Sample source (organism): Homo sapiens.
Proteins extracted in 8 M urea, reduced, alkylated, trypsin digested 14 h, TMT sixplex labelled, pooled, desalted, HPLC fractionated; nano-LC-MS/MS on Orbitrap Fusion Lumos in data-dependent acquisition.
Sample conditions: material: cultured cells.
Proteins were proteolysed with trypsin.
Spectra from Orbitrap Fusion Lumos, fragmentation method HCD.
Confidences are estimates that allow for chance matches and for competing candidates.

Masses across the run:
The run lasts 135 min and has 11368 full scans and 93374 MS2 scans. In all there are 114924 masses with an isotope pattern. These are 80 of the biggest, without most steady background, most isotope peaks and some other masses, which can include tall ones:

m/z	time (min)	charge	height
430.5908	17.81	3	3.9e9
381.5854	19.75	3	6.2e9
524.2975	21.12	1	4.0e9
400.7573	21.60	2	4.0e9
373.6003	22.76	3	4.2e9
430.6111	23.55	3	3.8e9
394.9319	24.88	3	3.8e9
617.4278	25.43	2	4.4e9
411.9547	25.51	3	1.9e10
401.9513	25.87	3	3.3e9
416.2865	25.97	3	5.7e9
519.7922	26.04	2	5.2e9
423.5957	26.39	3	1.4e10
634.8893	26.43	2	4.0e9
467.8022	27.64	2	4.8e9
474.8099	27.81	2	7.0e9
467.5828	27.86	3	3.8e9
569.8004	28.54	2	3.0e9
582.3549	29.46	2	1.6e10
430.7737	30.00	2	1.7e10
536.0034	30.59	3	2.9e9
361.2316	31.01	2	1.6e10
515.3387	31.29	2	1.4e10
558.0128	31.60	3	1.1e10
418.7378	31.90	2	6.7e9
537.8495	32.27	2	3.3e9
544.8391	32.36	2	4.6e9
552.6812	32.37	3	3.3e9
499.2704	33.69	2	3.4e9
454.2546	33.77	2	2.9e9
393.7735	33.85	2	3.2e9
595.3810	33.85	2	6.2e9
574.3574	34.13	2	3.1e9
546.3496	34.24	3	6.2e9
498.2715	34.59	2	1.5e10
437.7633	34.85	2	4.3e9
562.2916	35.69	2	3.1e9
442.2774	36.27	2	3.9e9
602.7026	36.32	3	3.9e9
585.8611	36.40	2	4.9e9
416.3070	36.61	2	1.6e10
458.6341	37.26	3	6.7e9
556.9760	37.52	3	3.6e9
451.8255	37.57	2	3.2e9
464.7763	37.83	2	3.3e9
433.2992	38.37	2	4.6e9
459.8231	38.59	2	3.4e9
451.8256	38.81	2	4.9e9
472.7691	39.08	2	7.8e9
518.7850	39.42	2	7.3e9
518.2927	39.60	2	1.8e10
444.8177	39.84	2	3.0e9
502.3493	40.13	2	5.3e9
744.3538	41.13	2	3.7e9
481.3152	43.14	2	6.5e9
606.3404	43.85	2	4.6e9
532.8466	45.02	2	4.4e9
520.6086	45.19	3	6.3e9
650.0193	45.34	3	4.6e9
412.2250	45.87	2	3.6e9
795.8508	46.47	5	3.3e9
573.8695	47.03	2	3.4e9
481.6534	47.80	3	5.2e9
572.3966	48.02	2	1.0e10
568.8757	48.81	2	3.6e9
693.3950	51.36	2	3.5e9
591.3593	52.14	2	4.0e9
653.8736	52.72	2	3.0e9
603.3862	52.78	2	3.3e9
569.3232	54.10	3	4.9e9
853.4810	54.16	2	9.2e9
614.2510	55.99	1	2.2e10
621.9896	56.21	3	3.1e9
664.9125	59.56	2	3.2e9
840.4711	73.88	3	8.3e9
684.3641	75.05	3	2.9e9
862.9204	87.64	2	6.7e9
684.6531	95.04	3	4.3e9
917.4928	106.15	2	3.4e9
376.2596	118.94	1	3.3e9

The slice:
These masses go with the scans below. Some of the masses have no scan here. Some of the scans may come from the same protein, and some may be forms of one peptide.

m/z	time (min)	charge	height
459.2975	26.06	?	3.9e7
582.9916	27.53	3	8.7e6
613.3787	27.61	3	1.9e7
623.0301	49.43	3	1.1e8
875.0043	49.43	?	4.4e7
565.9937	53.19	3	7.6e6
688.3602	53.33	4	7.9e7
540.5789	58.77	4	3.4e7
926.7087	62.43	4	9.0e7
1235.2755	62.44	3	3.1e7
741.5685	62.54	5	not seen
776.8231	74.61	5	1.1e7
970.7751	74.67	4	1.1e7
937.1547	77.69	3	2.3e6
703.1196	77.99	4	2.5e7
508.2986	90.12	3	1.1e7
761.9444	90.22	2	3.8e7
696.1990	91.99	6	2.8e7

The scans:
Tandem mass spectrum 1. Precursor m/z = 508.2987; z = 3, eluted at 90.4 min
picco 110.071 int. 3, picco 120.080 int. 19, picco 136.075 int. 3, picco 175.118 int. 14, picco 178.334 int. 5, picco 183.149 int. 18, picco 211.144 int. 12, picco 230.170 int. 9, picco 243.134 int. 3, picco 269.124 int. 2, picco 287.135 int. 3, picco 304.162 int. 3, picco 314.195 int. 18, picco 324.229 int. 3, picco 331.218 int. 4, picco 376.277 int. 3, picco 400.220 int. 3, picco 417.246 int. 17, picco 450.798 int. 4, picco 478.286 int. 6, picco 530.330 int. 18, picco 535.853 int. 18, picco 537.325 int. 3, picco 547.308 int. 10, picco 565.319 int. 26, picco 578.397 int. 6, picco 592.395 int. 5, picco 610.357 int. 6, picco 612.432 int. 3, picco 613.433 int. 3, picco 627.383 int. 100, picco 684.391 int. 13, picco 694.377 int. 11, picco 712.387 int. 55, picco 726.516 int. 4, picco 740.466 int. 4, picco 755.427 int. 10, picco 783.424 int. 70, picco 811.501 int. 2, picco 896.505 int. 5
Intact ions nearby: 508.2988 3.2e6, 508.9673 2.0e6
Interpretation: (tmt)-TFSFAIPLIER
ID confidence: almost certain, 99%
From: ATP-dependent RNA helicase DDX50 (DDX50, Q9BQ39)
Ion assignments: immonium F at 120.080 | y1 at 175.118 | int IP-CO at 183.149 | int IP at 211.144 | cleaved tag at 230.170 | int IE at 243.134 | y2-NH3 at 287.135 | y2 at 304.162 | y5²⁺ at 314.195 | int IPL at 324.229 | b1 at 331.218 | y3-NH3 at 400.220 | y3 at 417.246 | b2 at 478.286 | y4 at 530.330 | a3 at 537.325 | b3-H2O at 547.308 | b3 at 565.319 | y5-NH3 at 610.357 | y5 at 627.383 | a4 at 684.391 | b4-H2O at 694.377 | b4 at 712.387 | y6 at 740.466 | a5 at 755.427 | b5 at 783.424 | y7 at 811.501 | b6 at 896.505

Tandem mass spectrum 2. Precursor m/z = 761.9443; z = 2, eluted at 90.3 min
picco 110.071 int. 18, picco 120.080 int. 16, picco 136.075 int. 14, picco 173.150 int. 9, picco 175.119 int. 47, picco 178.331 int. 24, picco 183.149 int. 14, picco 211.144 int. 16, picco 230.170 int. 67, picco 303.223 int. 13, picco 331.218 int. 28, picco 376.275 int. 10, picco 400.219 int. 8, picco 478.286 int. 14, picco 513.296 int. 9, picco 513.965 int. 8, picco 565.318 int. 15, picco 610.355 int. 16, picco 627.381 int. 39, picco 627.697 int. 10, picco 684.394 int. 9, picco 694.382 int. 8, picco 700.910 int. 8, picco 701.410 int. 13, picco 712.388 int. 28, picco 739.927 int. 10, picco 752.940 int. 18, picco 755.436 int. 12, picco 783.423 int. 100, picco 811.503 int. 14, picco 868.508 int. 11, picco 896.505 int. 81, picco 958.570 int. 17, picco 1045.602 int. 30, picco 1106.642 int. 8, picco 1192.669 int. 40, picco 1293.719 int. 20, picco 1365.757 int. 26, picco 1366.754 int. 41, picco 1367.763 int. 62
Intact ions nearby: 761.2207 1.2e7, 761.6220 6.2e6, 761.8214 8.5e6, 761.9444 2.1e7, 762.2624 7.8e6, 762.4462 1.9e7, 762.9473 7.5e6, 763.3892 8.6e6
Same neutral mass as scan 1, in a different charge state and at about the same time. The peaks in common include scan 1's b2, b3, b4, b5, b6, y1, y5 and y7.
Interpretation: (tmt)-TFSFAIPLIER
ID confidence: almost certain, 99%
From: ATP-dependent RNA helicase DDX50 (DDX50, Q9BQ39)
Ion assignments: immonium F at 120.080 | y1 at 175.119 | int IP-CO at 183.149 | int IP at 211.144 | cleaved tag at 230.170 | a1 at 303.223 | b1 at 331.218 | y3-NH3 at 400.219 | b2 at 478.286 | b3 at 565.318 | y5-NH3 at 610.355 | y5 at 627.381 | a4 at 684.394 | b4-H2O at 694.382 | b4 at 712.388 | p-H2O²⁺ at 752.940 | b5 at 783.423 | y7 at 811.503 | a6 at 868.508 | b6 at 896.505 | y8 at 958.570 | y9 at 1045.602 | b8 at 1106.642 | y10 at 1192.669

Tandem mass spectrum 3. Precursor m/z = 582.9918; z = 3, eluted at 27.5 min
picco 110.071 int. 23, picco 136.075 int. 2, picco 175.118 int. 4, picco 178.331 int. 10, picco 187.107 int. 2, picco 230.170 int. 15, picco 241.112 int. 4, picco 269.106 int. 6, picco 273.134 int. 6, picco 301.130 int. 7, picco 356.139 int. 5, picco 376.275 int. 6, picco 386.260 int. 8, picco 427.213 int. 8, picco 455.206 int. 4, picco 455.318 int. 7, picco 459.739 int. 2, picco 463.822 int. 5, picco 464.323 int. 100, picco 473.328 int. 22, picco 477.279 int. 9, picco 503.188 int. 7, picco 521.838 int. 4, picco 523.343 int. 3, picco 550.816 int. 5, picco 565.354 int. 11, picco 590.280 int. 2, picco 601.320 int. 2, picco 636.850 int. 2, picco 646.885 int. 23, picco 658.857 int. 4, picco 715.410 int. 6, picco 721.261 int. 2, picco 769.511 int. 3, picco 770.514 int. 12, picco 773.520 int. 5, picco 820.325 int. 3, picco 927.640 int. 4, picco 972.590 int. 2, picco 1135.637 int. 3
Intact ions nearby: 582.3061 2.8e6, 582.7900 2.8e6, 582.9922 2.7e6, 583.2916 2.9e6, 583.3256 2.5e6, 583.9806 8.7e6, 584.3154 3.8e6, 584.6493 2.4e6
Interpretation: VSMHYSDPK(tmt)PK(tmt)
ID confidence: almost certain, 99%
From: RNA-binding protein 10 (RBM10, P98175)
Ion assignments: immonium H at 110.071 | immonium Y at 136.075 | b2 at 187.107 | cleaved tag at 230.170 | int MH-CO at 241.112 | int MH at 269.106 | int HY-CO at 273.134 | int HY at 301.130 | int SMH at 356.139 | y1 at 376.275 | a4 at 427.213 | b4 at 455.206 | y2-H2O at 455.318 | y4²⁺ at 464.323 | y2 at 473.328 | y8³⁺ at 477.279 | int HYSD at 503.188 | y5²⁺ at 521.838 | y6²⁺ at 565.354 | y7²⁺ at 646.885 | y8²⁺ at 715.410 | b7 at 820.325 | y4 at 927.640

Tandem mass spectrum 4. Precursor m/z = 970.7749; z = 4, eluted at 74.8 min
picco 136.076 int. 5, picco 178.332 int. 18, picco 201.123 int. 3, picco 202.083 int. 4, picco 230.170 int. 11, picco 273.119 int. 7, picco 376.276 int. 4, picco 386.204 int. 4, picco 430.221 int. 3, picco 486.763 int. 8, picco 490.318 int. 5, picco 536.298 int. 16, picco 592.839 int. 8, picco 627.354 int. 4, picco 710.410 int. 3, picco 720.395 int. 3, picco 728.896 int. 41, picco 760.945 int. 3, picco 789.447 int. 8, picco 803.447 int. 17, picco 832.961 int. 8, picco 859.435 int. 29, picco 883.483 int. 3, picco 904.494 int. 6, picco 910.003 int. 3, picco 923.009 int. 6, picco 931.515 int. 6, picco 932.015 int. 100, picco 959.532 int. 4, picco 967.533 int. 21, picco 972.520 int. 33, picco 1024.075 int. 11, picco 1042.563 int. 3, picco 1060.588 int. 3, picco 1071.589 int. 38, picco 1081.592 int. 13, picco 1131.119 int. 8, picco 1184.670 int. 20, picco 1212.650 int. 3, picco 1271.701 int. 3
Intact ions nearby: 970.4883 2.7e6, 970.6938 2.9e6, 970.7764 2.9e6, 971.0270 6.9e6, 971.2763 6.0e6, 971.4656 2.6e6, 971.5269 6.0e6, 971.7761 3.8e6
Interpretation: (tmt)-VQETGDIVISNAYVDLAPTSGTSAK(tmt)TPSEGGK(tmt)
ID confidence: almost certain, 99%
From: Peroxisomal multifunctional enzyme type 2 (HSD17B4, P51659)
Ion assignments: immonium Y at 136.076 | int IS at 201.123 | int SN at 202.083 | cleaved tag at 230.170 | int SNA at 273.119 | y1 at 376.276 | int ISNA at 386.204 | y3 at 490.318 | y10²⁺ at 710.410 | y11²⁺ at 760.945 | y12²⁺ at 789.447 | y6 at 803.447 | y13²⁺ at 832.961 | b6 at 859.435 | y14²⁺ at 883.483 | y7 at 904.494 | y15-H2O²⁺ at 923.009 | y15²⁺ at 932.015 | y16²⁺ at 967.533 | b7 at 972.520 | y17²⁺ at 1024.075 | b8 at 1071.589 | y18²⁺ at 1081.592 | y19²⁺ at 1131.119 | b9 at 1184.670 | y20²⁺ at 1212.650 | b10 at 1271.701

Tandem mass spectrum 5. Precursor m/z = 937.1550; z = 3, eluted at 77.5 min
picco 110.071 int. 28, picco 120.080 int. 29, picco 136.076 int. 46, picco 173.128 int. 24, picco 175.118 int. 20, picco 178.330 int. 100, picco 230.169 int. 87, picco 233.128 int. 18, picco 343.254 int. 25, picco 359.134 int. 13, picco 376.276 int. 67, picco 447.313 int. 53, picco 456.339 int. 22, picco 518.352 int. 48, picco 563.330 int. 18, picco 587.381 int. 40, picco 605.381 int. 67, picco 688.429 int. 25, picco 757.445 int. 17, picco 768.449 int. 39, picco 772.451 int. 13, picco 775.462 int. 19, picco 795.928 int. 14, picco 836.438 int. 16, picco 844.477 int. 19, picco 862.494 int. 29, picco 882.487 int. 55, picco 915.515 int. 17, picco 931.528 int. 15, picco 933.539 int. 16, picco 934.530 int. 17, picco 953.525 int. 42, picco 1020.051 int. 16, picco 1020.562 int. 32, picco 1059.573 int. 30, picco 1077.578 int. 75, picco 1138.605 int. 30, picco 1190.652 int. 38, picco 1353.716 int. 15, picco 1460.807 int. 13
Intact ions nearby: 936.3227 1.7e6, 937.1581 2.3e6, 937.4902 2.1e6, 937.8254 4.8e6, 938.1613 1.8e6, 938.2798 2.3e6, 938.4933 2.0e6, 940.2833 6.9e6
Interpretation: (tmt)-IIMTSSASGIYGNFGQANYSAAK(tmt)
ID confidence: almost certain, 99%
From: Peroxisomal multifunctional enzyme type 2 (HSD17B4, P51659)
Ion assignments: immonium F at 120.080 | immonium Y at 136.076 | cleaved tag at 230.169 | b1 at 343.254 | y1 at 376.276 | y2 at 447.313 | b2 at 456.339 | y3 at 518.352 | b3 at 587.381 | y4 at 605.381 | b4 at 688.429 | b5-H2O at 757.445 | y5 at 768.449 | b5 at 775.462 | b6-H2O at 844.477 | b6 at 862.494 | y6 at 882.487 | b7-H2O at 915.515 | b7 at 933.539 | y7 at 953.525 | b8 at 1020.562 | b9-H2O at 1059.573 | b9 at 1077.578 | y9 at 1138.605 | b10 at 1190.652 | b11 at 1353.716

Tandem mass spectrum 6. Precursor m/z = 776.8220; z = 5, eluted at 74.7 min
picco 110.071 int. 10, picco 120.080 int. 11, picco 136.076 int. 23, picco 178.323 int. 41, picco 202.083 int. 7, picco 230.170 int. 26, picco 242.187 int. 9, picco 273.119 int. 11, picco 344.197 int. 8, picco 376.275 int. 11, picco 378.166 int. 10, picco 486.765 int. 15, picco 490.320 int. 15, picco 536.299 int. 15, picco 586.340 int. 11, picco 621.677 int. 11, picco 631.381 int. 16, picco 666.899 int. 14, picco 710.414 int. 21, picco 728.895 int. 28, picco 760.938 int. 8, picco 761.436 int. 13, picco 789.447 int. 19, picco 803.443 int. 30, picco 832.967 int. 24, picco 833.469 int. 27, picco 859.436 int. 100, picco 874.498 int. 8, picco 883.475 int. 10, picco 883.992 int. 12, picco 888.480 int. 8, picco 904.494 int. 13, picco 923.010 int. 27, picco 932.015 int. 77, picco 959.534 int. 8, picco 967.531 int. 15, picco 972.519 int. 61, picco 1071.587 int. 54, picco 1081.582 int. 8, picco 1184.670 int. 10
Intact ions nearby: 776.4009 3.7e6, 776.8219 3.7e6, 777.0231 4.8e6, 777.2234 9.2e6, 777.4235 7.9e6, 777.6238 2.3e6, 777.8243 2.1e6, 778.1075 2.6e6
Same neutral mass as scan 4, at another charge and at about the same time. Shared peaks include scan 4's y7, y10²⁺, y11²⁺, y12²⁺, y13²⁺, y15²⁺, y16²⁺ and y18²⁺.
Interpretation: (tmt)-VQETGDIVISNAYVDLAPTSGTSAK(tmt)TPSEGGK(tmt)
ID confidence: almost certain, 99%
From: Peroxisomal multifunctional enzyme type 2 (HSD17B4, P51659)
Ion assignments: immonium Y at 136.076 | int SN at 202.083 | cleaved tag at 230.170 | int SNA at 273.119 | y1 at 376.275 | int YVD at 378.166 | y3 at 490.320 | b3 at 586.340 | y15³⁺ at 621.677 | y8²⁺ at 631.381 | y9²⁺ at 666.899 | y10²⁺ at 710.414 | y11²⁺ at 760.938 | y11²⁺+i at 761.436 | y12²⁺ at 789.447 | y6 at 803.443 | y13²⁺ at 832.967 | y13²⁺+i at 833.469 | b6 at 859.436 | y7 at 904.494 | y15-H2O²⁺ at 923.010 | y15²⁺ at 932.015 | y16²⁺ at 967.531 | b7 at 972.519 | b8 at 1071.587 | y18²⁺ at 1081.582 | b9 at 1184.670

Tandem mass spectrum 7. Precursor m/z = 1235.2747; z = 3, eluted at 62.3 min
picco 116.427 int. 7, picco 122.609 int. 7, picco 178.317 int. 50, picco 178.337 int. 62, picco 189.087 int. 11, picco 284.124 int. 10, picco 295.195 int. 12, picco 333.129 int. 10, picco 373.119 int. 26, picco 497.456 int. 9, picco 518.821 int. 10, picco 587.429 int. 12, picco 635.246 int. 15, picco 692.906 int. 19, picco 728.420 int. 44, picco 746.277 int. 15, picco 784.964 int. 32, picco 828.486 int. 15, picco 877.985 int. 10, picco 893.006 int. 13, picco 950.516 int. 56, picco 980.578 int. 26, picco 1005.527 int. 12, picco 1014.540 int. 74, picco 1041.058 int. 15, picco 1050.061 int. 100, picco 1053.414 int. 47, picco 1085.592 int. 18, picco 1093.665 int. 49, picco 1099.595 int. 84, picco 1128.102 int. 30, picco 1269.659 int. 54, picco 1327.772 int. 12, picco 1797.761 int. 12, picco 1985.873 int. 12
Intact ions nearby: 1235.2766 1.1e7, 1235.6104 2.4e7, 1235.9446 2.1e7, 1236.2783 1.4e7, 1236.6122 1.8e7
Interpretation: (tmt)-K(tmt)YTELPHGAISEDQAVGPADIPC(cam)DSTGQTST
ID confidence: almost certain, 99%
From: dCTP pyrophosphatase 1 (DCTPP1, Q9H773)
Ion assignments: y2-H2O at 189.087 | int PAD at 284.124 | int PC(cam)D at 373.119 | b1 at 587.429 | b8²⁺ at 692.906 | b9²⁺ at 728.420 | b10²⁺ at 784.964 | b11²⁺ at 828.486 | b12²⁺ at 893.006 | b13²⁺ at 950.516 | b4 at 980.578 | b14-H2O²⁺ at 1005.527 | b14²⁺ at 1014.540 | b15-H2O²⁺ at 1041.058 | b15²⁺ at 1050.061 | y10 at 1053.414 | b5 at 1093.665 | b16²⁺ at 1099.595 | b17²⁺ at 1128.102 | b20²⁺ at 1269.659 | b7 at 1327.772

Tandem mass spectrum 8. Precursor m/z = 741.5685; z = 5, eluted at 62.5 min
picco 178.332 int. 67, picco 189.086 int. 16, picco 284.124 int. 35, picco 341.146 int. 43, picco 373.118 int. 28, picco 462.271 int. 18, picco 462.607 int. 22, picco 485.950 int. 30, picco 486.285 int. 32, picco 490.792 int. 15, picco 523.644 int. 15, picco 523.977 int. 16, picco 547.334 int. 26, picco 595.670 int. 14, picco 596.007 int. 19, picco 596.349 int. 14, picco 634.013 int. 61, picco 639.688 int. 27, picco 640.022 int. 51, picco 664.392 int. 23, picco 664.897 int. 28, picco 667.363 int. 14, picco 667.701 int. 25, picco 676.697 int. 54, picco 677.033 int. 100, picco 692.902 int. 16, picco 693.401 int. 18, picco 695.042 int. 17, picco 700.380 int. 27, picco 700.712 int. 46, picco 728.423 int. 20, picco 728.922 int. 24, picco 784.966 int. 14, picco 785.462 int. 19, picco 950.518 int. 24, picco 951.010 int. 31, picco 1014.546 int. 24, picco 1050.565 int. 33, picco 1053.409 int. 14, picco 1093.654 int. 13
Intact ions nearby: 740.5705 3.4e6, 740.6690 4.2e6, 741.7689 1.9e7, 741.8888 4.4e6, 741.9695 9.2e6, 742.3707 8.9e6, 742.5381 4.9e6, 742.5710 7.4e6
Same neutral mass as scan 7, in a different charge state and at about the same time. Shared peaks include that scan's b5, b8²⁺, b9²⁺, b10²⁺, b13²⁺, b14²⁺ and y10.
Interpretation: (tmt)-K(tmt)YTELPHGAISEDQAVGPADIPC(cam)DSTGQTST
ID confidence: highly likely, 90%
From: dCTP pyrophosphatase 1 (DCTPP1, Q9H773)
Ion assignments: y2-H2O at 189.086 | int PAD at 284.124 | int GPAD at 341.146 | int PC(cam)D at 373.118 | b8³⁺ at 462.271 | b8³⁺+i at 462.607 | b9³⁺ at 485.950 | b9³⁺+i at 486.285 | b4²⁺ at 490.792 | b10³⁺ at 523.644 | b10³⁺+i at 523.977 | b5²⁺ at 547.334 | b12³⁺ at 595.670 | b12³⁺+i at 596.007 | b13³⁺ at 634.013 | b7²⁺ at 664.392 | b7²⁺+i at 664.897 | b14³⁺ at 676.697 | b14³⁺+i at 677.033 | b8²⁺ at 692.902 | b8²⁺+i at 693.401 | b15³⁺ at 700.380 | b15³⁺+i at 700.712 | b9²⁺ at 728.423 | b9²⁺+i at 728.922 | b10²⁺ at 784.966 | b10²⁺+i at 785.462 | b13²⁺ at 950.518 | b14²⁺ at 1014.546 | y10 at 1053.409 | b5 at 1093.654

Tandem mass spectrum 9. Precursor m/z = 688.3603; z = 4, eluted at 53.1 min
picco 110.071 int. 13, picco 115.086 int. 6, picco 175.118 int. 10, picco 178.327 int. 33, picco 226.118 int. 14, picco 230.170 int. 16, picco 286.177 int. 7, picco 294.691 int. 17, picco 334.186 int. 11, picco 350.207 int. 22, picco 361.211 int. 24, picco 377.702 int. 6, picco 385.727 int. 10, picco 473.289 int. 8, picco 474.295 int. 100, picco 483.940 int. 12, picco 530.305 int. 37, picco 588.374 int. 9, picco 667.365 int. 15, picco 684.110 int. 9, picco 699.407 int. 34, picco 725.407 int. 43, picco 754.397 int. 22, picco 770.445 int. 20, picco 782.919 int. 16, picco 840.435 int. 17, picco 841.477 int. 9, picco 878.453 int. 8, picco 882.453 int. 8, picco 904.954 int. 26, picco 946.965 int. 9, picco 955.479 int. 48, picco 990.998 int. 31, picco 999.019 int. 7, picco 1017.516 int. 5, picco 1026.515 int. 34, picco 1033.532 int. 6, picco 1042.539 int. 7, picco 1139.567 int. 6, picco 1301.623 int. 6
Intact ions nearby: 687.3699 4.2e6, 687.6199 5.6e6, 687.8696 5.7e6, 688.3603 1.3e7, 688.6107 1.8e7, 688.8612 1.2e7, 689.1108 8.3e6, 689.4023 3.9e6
Interpretation: (tmt)-MLPQAATEDDIRGQLQSHGVQAR
ID confidence: almost certain, 99%
From: RNA-binding protein 10 (RBM10, P98175)
Ion assignments: immonium H at 110.071 | y1 at 175.118 | int PQ at 226.118 | cleaved tag at 230.170 | y6²⁺ at 334.186 | b1 at 361.211 | y7²⁺ at 377.702 | y4 at 473.289 | b2 at 474.295 | y13³⁺ at 483.940 | y5 at 530.305 | y6 at 667.365 | p-NH3⁴⁺ at 684.110 | b4 at 699.407 | y13²⁺ at 725.407 | y7 at 754.397 | b5 at 770.445 | y14²⁺ at 782.919 | y15²⁺ at 840.435 | b6 at 841.477 | b14²⁺ at 878.453 | y8 at 882.453 | y16²⁺ at 904.954 | y17-NH3²⁺ at 946.965 | y17²⁺ at 955.479 | y18²⁺ at 990.998 | b16²⁺ at 999.019 | y19-H2O²⁺ at 1017.516 | y19²⁺ at 1026.515 | b17-H2O²⁺ at 1033.532 | b17²⁺ at 1042.539 | b19²⁺ at 1139.567 | b10 at 1301.623

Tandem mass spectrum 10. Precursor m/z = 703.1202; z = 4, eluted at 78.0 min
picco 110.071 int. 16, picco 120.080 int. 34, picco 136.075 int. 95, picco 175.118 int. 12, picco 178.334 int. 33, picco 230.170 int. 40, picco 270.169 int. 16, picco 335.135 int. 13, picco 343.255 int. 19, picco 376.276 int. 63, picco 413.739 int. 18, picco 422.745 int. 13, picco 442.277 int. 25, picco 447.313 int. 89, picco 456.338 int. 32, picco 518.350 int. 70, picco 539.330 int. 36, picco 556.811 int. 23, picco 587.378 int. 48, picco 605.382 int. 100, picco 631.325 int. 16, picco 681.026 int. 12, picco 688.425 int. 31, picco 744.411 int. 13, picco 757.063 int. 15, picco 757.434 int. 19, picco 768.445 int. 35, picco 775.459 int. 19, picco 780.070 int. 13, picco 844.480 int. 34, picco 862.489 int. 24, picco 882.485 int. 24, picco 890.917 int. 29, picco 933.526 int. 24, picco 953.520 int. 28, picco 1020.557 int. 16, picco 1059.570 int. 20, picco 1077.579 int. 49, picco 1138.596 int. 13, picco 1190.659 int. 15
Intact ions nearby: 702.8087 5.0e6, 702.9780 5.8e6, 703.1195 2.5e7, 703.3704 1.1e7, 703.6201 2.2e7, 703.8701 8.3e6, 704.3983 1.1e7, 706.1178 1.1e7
The same neutral mass as scan 5, in a different charge state and at about the same time. Recurring here: scan 5's y1, y2, y3, y4, y5, y6, y7 and y9.
Interpretation: (tmt)-IIMTSSASGIYGNFGQANYSAAK(tmt)
ID confidence: almost certain, 99%
From: Peroxisomal multifunctional enzyme type 2 (HSD17B4, P51659)
Ion assignments: immonium F at 120.080 | immonium Y at 136.075 | cleaved tag at 230.170 | int YGN at 335.135 | b1 at 343.255 | y1 at 376.276 | y2 at 447.313 | b2 at 456.338 | y3 at 518.350 | b3 at 587.378 | y4 at 605.382 | b4 at 688.425 | y5 at 768.445 | b5 at 775.459 | b6-H2O at 844.480 | b6 at 862.489 | y6 at 882.485 | b7 at 933.526 | y7 at 953.520 | b8 at 1020.557 | b9-H2O at 1059.570 | b9 at 1077.579 | y9 at 1138.596 | b10 at 1190.659

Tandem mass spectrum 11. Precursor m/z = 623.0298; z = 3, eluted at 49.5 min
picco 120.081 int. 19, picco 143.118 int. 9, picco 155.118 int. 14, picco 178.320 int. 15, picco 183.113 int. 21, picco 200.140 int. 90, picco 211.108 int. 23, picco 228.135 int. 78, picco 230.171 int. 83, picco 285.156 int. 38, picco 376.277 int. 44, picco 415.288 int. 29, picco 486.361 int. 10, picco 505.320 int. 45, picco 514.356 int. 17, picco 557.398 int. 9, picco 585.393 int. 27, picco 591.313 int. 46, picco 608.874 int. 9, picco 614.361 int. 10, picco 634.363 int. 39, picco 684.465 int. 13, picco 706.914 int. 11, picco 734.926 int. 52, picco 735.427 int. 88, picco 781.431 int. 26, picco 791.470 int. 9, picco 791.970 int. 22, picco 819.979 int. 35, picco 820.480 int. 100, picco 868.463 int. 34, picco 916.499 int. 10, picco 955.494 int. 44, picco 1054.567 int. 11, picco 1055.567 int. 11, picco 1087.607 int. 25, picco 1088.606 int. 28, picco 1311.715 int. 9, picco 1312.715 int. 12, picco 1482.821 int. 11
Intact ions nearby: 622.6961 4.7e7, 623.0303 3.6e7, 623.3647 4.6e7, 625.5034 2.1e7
Interpretation: no peptide assigned

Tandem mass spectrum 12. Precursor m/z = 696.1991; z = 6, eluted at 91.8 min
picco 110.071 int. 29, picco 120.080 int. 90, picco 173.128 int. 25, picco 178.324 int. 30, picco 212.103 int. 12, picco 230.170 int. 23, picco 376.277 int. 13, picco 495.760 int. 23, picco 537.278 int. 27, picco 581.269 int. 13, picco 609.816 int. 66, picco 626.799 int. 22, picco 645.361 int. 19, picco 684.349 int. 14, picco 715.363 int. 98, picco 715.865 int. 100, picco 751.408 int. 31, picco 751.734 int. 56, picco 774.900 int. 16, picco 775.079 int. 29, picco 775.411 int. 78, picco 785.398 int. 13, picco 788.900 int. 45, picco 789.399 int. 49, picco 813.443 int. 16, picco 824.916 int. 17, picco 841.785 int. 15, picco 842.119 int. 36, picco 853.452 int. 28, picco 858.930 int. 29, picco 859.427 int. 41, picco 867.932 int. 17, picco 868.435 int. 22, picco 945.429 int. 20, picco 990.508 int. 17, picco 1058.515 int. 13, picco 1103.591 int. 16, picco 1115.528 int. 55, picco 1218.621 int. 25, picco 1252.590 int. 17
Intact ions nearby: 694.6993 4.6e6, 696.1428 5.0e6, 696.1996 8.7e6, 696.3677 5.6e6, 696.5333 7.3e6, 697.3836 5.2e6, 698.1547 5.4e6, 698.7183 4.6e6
Interpretation: (tmt)-DWNPLHIDPNFASLAGFDK(tmt)PILHGLC(cam)TFGFSAR
ID confidence: highly likely, 90%
From: Peroxisomal multifunctional enzyme type 2 (HSD17B4, P51659)
Ion assignments: immonium H at 110.071 | immonium F at 120.080 | cleaved tag at 230.170 | y5 at 537.278 | y11²⁺ at 626.799 | y6 at 684.349 | y18³⁺ at 751.408 | y19³⁺ at 775.079 | y19³⁺+i at 775.411 | y7 at 785.398 | y21³⁺ at 841.785 | y21³⁺+i at 842.119 | y8 at 945.429 | y9 at 1058.515 | y10 at 1115.528 | y11 at 1252.590

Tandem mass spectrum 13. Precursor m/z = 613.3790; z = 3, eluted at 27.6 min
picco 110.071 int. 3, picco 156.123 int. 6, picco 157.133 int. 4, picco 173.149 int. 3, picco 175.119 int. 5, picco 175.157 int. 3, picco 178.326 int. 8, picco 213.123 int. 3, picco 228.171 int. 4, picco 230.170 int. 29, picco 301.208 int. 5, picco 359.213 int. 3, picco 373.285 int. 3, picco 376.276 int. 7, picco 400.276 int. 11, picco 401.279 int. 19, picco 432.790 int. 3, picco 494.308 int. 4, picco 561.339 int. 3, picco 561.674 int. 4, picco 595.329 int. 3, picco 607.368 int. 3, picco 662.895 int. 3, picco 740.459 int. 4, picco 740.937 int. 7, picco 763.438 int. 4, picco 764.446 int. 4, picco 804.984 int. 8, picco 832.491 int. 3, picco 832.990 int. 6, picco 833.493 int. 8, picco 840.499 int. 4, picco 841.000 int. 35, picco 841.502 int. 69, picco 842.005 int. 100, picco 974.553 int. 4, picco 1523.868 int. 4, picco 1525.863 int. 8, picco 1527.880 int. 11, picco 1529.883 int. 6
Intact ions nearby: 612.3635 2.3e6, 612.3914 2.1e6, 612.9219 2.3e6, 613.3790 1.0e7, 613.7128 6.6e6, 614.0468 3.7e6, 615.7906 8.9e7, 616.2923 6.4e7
Interpretation: (tmt)-EK(tmt)EEMK(tmt)K(tmt)
ID confidence: highly likely, 90%
From: Coiled-coil domain-containing protein 25 (CCDC25, Q86WR0)
Ion assignments: cleaved tag at 230.170 | b1 at 359.213 | y1 at 376.276 | y3²⁺ at 432.790 | y6²⁺ at 740.459 | b4 at 974.553

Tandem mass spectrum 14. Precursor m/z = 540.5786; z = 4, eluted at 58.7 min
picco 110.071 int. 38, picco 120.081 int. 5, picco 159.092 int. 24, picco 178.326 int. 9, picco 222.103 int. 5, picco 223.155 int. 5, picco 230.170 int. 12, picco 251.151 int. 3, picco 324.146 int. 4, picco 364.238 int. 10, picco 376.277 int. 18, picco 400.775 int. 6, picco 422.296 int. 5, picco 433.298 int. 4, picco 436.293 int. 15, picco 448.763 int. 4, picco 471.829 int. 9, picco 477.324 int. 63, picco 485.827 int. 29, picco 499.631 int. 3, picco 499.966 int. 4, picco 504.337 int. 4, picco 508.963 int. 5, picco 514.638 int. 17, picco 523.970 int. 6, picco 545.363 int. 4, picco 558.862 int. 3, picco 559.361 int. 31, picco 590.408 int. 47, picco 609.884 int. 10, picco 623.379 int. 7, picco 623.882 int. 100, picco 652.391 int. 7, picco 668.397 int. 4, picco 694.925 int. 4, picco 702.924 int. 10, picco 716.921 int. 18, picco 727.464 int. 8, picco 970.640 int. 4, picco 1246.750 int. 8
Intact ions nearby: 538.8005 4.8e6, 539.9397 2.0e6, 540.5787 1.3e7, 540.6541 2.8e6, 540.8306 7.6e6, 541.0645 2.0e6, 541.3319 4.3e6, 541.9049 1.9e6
Interpretation: (tmt)-K(tmt)VNAVFEWHITK(tmt)
ID confidence: almost certain, 99%
From: Peroxisomal multifunctional enzyme type 2 (HSD17B4, P51659)
Ion assignments: immonium H at 110.071 | immonium F at 120.081 | immonium W at 159.092 | int HI-CO at 223.155 | cleaved tag at 230.170 | int HI at 251.151 | int WH at 324.146 | y4²⁺ at 364.238 | y1 at 376.277 | b3²⁺ at 400.775 | b4²⁺ at 436.293 | y5-NH3²⁺ at 448.763 | y2 at 477.324 | b5²⁺ at 485.827 | b9³⁺ at 523.970 | b6²⁺ at 559.361 | y3 at 590.408 | b7²⁺ at 623.882 | b8²⁺ at 716.921 | y4 at 727.464 | b5 at 970.640 | b7 at 1246.750

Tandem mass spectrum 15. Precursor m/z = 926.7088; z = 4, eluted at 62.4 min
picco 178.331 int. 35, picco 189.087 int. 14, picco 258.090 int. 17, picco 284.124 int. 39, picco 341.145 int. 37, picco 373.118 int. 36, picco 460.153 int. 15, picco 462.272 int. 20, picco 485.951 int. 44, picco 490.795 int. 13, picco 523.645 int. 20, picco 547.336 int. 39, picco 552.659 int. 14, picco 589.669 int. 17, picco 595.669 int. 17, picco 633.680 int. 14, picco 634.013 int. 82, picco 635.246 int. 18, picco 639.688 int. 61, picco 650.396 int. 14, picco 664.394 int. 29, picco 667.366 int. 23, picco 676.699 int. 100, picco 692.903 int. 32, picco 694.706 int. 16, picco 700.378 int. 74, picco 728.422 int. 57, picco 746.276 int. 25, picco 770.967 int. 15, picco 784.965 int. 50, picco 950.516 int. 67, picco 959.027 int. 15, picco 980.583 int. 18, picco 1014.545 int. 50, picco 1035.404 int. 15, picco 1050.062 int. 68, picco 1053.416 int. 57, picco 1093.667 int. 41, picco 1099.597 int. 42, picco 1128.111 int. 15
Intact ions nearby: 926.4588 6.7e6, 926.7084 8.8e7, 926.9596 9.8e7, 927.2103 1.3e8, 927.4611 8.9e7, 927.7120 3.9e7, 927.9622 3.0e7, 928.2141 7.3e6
The same neutral mass as scan 8, in a different charge state and at about the same time. Recurring here: that scan's b10³⁺, b12³⁺, b13²⁺, b13³⁺, b14²⁺, b14³⁺, b15³⁺ and y10.
Interpretation: (tmt)-K(tmt)YTELPHGAISEDQAVGPADIPC(cam)DSTGQTST
ID confidence: highly likely, 90%
From: dCTP pyrophosphatase 1 (DCTPP1, Q9H773)
Ion assignments: y2-H2O at 189.087 | int PC(cam) at 258.090 | int PAD at 284.124 | int GPAD at 341.145 | int PC(cam)D at 373.118 | int PC(cam)DS at 460.153 | b8³⁺ at 462.272 | b9³⁺ at 485.951 | b4²⁺ at 490.795 | b10³⁺ at 523.645 | b5²⁺ at 547.336 | b11³⁺ at 552.659 | b12³⁺ at 595.669 | b13³⁺ at 634.013 | b7²⁺ at 664.394 | b14³⁺ at 676.699 | b8²⁺ at 692.903 | b15³⁺ at 700.378 | b9²⁺ at 728.422 | b10²⁺ at 784.965 | b13²⁺ at 950.516 | b4 at 980.583 | b14²⁺ at 1014.545 | y10-H2O at 1035.404 | b15²⁺ at 1050.062 | y10 at 1053.416 | b5 at 1093.667 | b16²⁺ at 1099.597 | b17²⁺ at 1128.111

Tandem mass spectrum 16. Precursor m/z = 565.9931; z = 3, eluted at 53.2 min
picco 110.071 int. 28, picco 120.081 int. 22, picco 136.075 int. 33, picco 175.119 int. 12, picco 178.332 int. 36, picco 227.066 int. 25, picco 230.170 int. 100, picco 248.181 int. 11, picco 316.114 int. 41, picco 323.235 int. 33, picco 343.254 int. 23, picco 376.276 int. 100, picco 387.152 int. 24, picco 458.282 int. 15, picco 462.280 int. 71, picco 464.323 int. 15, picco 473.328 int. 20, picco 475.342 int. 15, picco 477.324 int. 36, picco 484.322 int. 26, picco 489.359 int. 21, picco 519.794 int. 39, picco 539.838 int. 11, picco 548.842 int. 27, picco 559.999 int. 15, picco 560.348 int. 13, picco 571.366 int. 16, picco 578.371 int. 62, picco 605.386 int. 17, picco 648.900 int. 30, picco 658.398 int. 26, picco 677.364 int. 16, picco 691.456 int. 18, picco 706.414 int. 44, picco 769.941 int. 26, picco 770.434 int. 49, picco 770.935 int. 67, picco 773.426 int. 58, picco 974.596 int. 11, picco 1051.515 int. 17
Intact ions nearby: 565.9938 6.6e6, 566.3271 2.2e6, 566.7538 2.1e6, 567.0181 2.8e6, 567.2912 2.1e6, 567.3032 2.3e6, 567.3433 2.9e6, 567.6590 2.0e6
Interpretation: (tmt)-LLSDDYDRIK(tmt)
ID confidence: almost certain, 99%
From: Probable ATP-dependent RNA helicase DDX60-like (DDX60L, Q5H9U9)
Ion assignments: immonium Y at 136.075 | cleaved tag at 230.170 | y3²⁺ at 323.235 | b1 at 343.254 | y1 at 376.276 | y5²⁺ at 462.280 | y2 at 489.359 | y6²⁺ at 519.794 | b4 at 658.398 | y9²⁺ at 677.364 | b5 at 773.426 | b7 at 1051.515

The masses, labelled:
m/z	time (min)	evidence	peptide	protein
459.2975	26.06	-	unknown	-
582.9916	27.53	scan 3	VSMHYSDPK(tmt)PK(tmt)	RBM10
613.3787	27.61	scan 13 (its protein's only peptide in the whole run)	(tmt)-EK(tmt)EEMK(tmt)K(tmt)	CCDC25 (rests on one peptide)
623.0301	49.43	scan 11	unknown	-
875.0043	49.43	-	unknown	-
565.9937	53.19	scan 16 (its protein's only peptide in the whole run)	(tmt)-LLSDDYDRIK(tmt)	DDX60L (rests on one peptide)
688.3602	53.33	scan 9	(tmt)-MLPQAATEDDIRGQLQSHGVQAR	RBM10
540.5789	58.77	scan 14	(tmt)-K(tmt)VNAVFEWHITK(tmt)	HSD17B4
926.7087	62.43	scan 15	(tmt)-K(tmt)YTELPHGAISEDQAVGPADIPC(cam)DSTGQTST	DCTPP1
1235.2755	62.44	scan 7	(tmt)-K(tmt)YTELPHGAISEDQAVGPADIPC(cam)DSTGQTST	DCTPP1
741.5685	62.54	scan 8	(tmt)-K(tmt)YTELPHGAISEDQAVGPADIPC(cam)DSTGQTST	DCTPP1
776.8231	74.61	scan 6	(tmt)-VQETGDIVISNAYVDLAPTSGTSAK(tmt)TPSEGGK(tmt)	HSD17B4
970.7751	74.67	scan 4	(tmt)-VQETGDIVISNAYVDLAPTSGTSAK(tmt)TPSEGGK(tmt)	HSD17B4
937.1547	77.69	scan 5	(tmt)-IIMTSSASGIYGNFGQANYSAAK(tmt)	HSD17B4
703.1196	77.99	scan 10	(tmt)-IIMTSSASGIYGNFGQANYSAAK(tmt)	HSD17B4
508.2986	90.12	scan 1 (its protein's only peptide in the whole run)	(tmt)-TFSFAIPLIER	DDX50 (rests on one peptide)
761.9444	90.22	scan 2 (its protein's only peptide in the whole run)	(tmt)-TFSFAIPLIER	DDX50 (rests on one peptide)
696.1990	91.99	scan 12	(tmt)-DWNPLHIDPNFASLAGFDK(tmt)PILHGLC(cam)TFGFSAR	HSD17B4

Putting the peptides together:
- Scans 3 and 9: 2 peptides of RNA-binding protein 10 (RBM10, P98175). These scans cover residues 135-157 and 202-212 of its 930 residues.
- Scans 4, 5, 6, 10, 12 and 14: 4 peptides of Peroxisomal multifunctional enzyme type 2 (HSD17B4, P51659). These scans cover residues 146-168, 510-542, 590-621 and 645-656 of its 736 residues.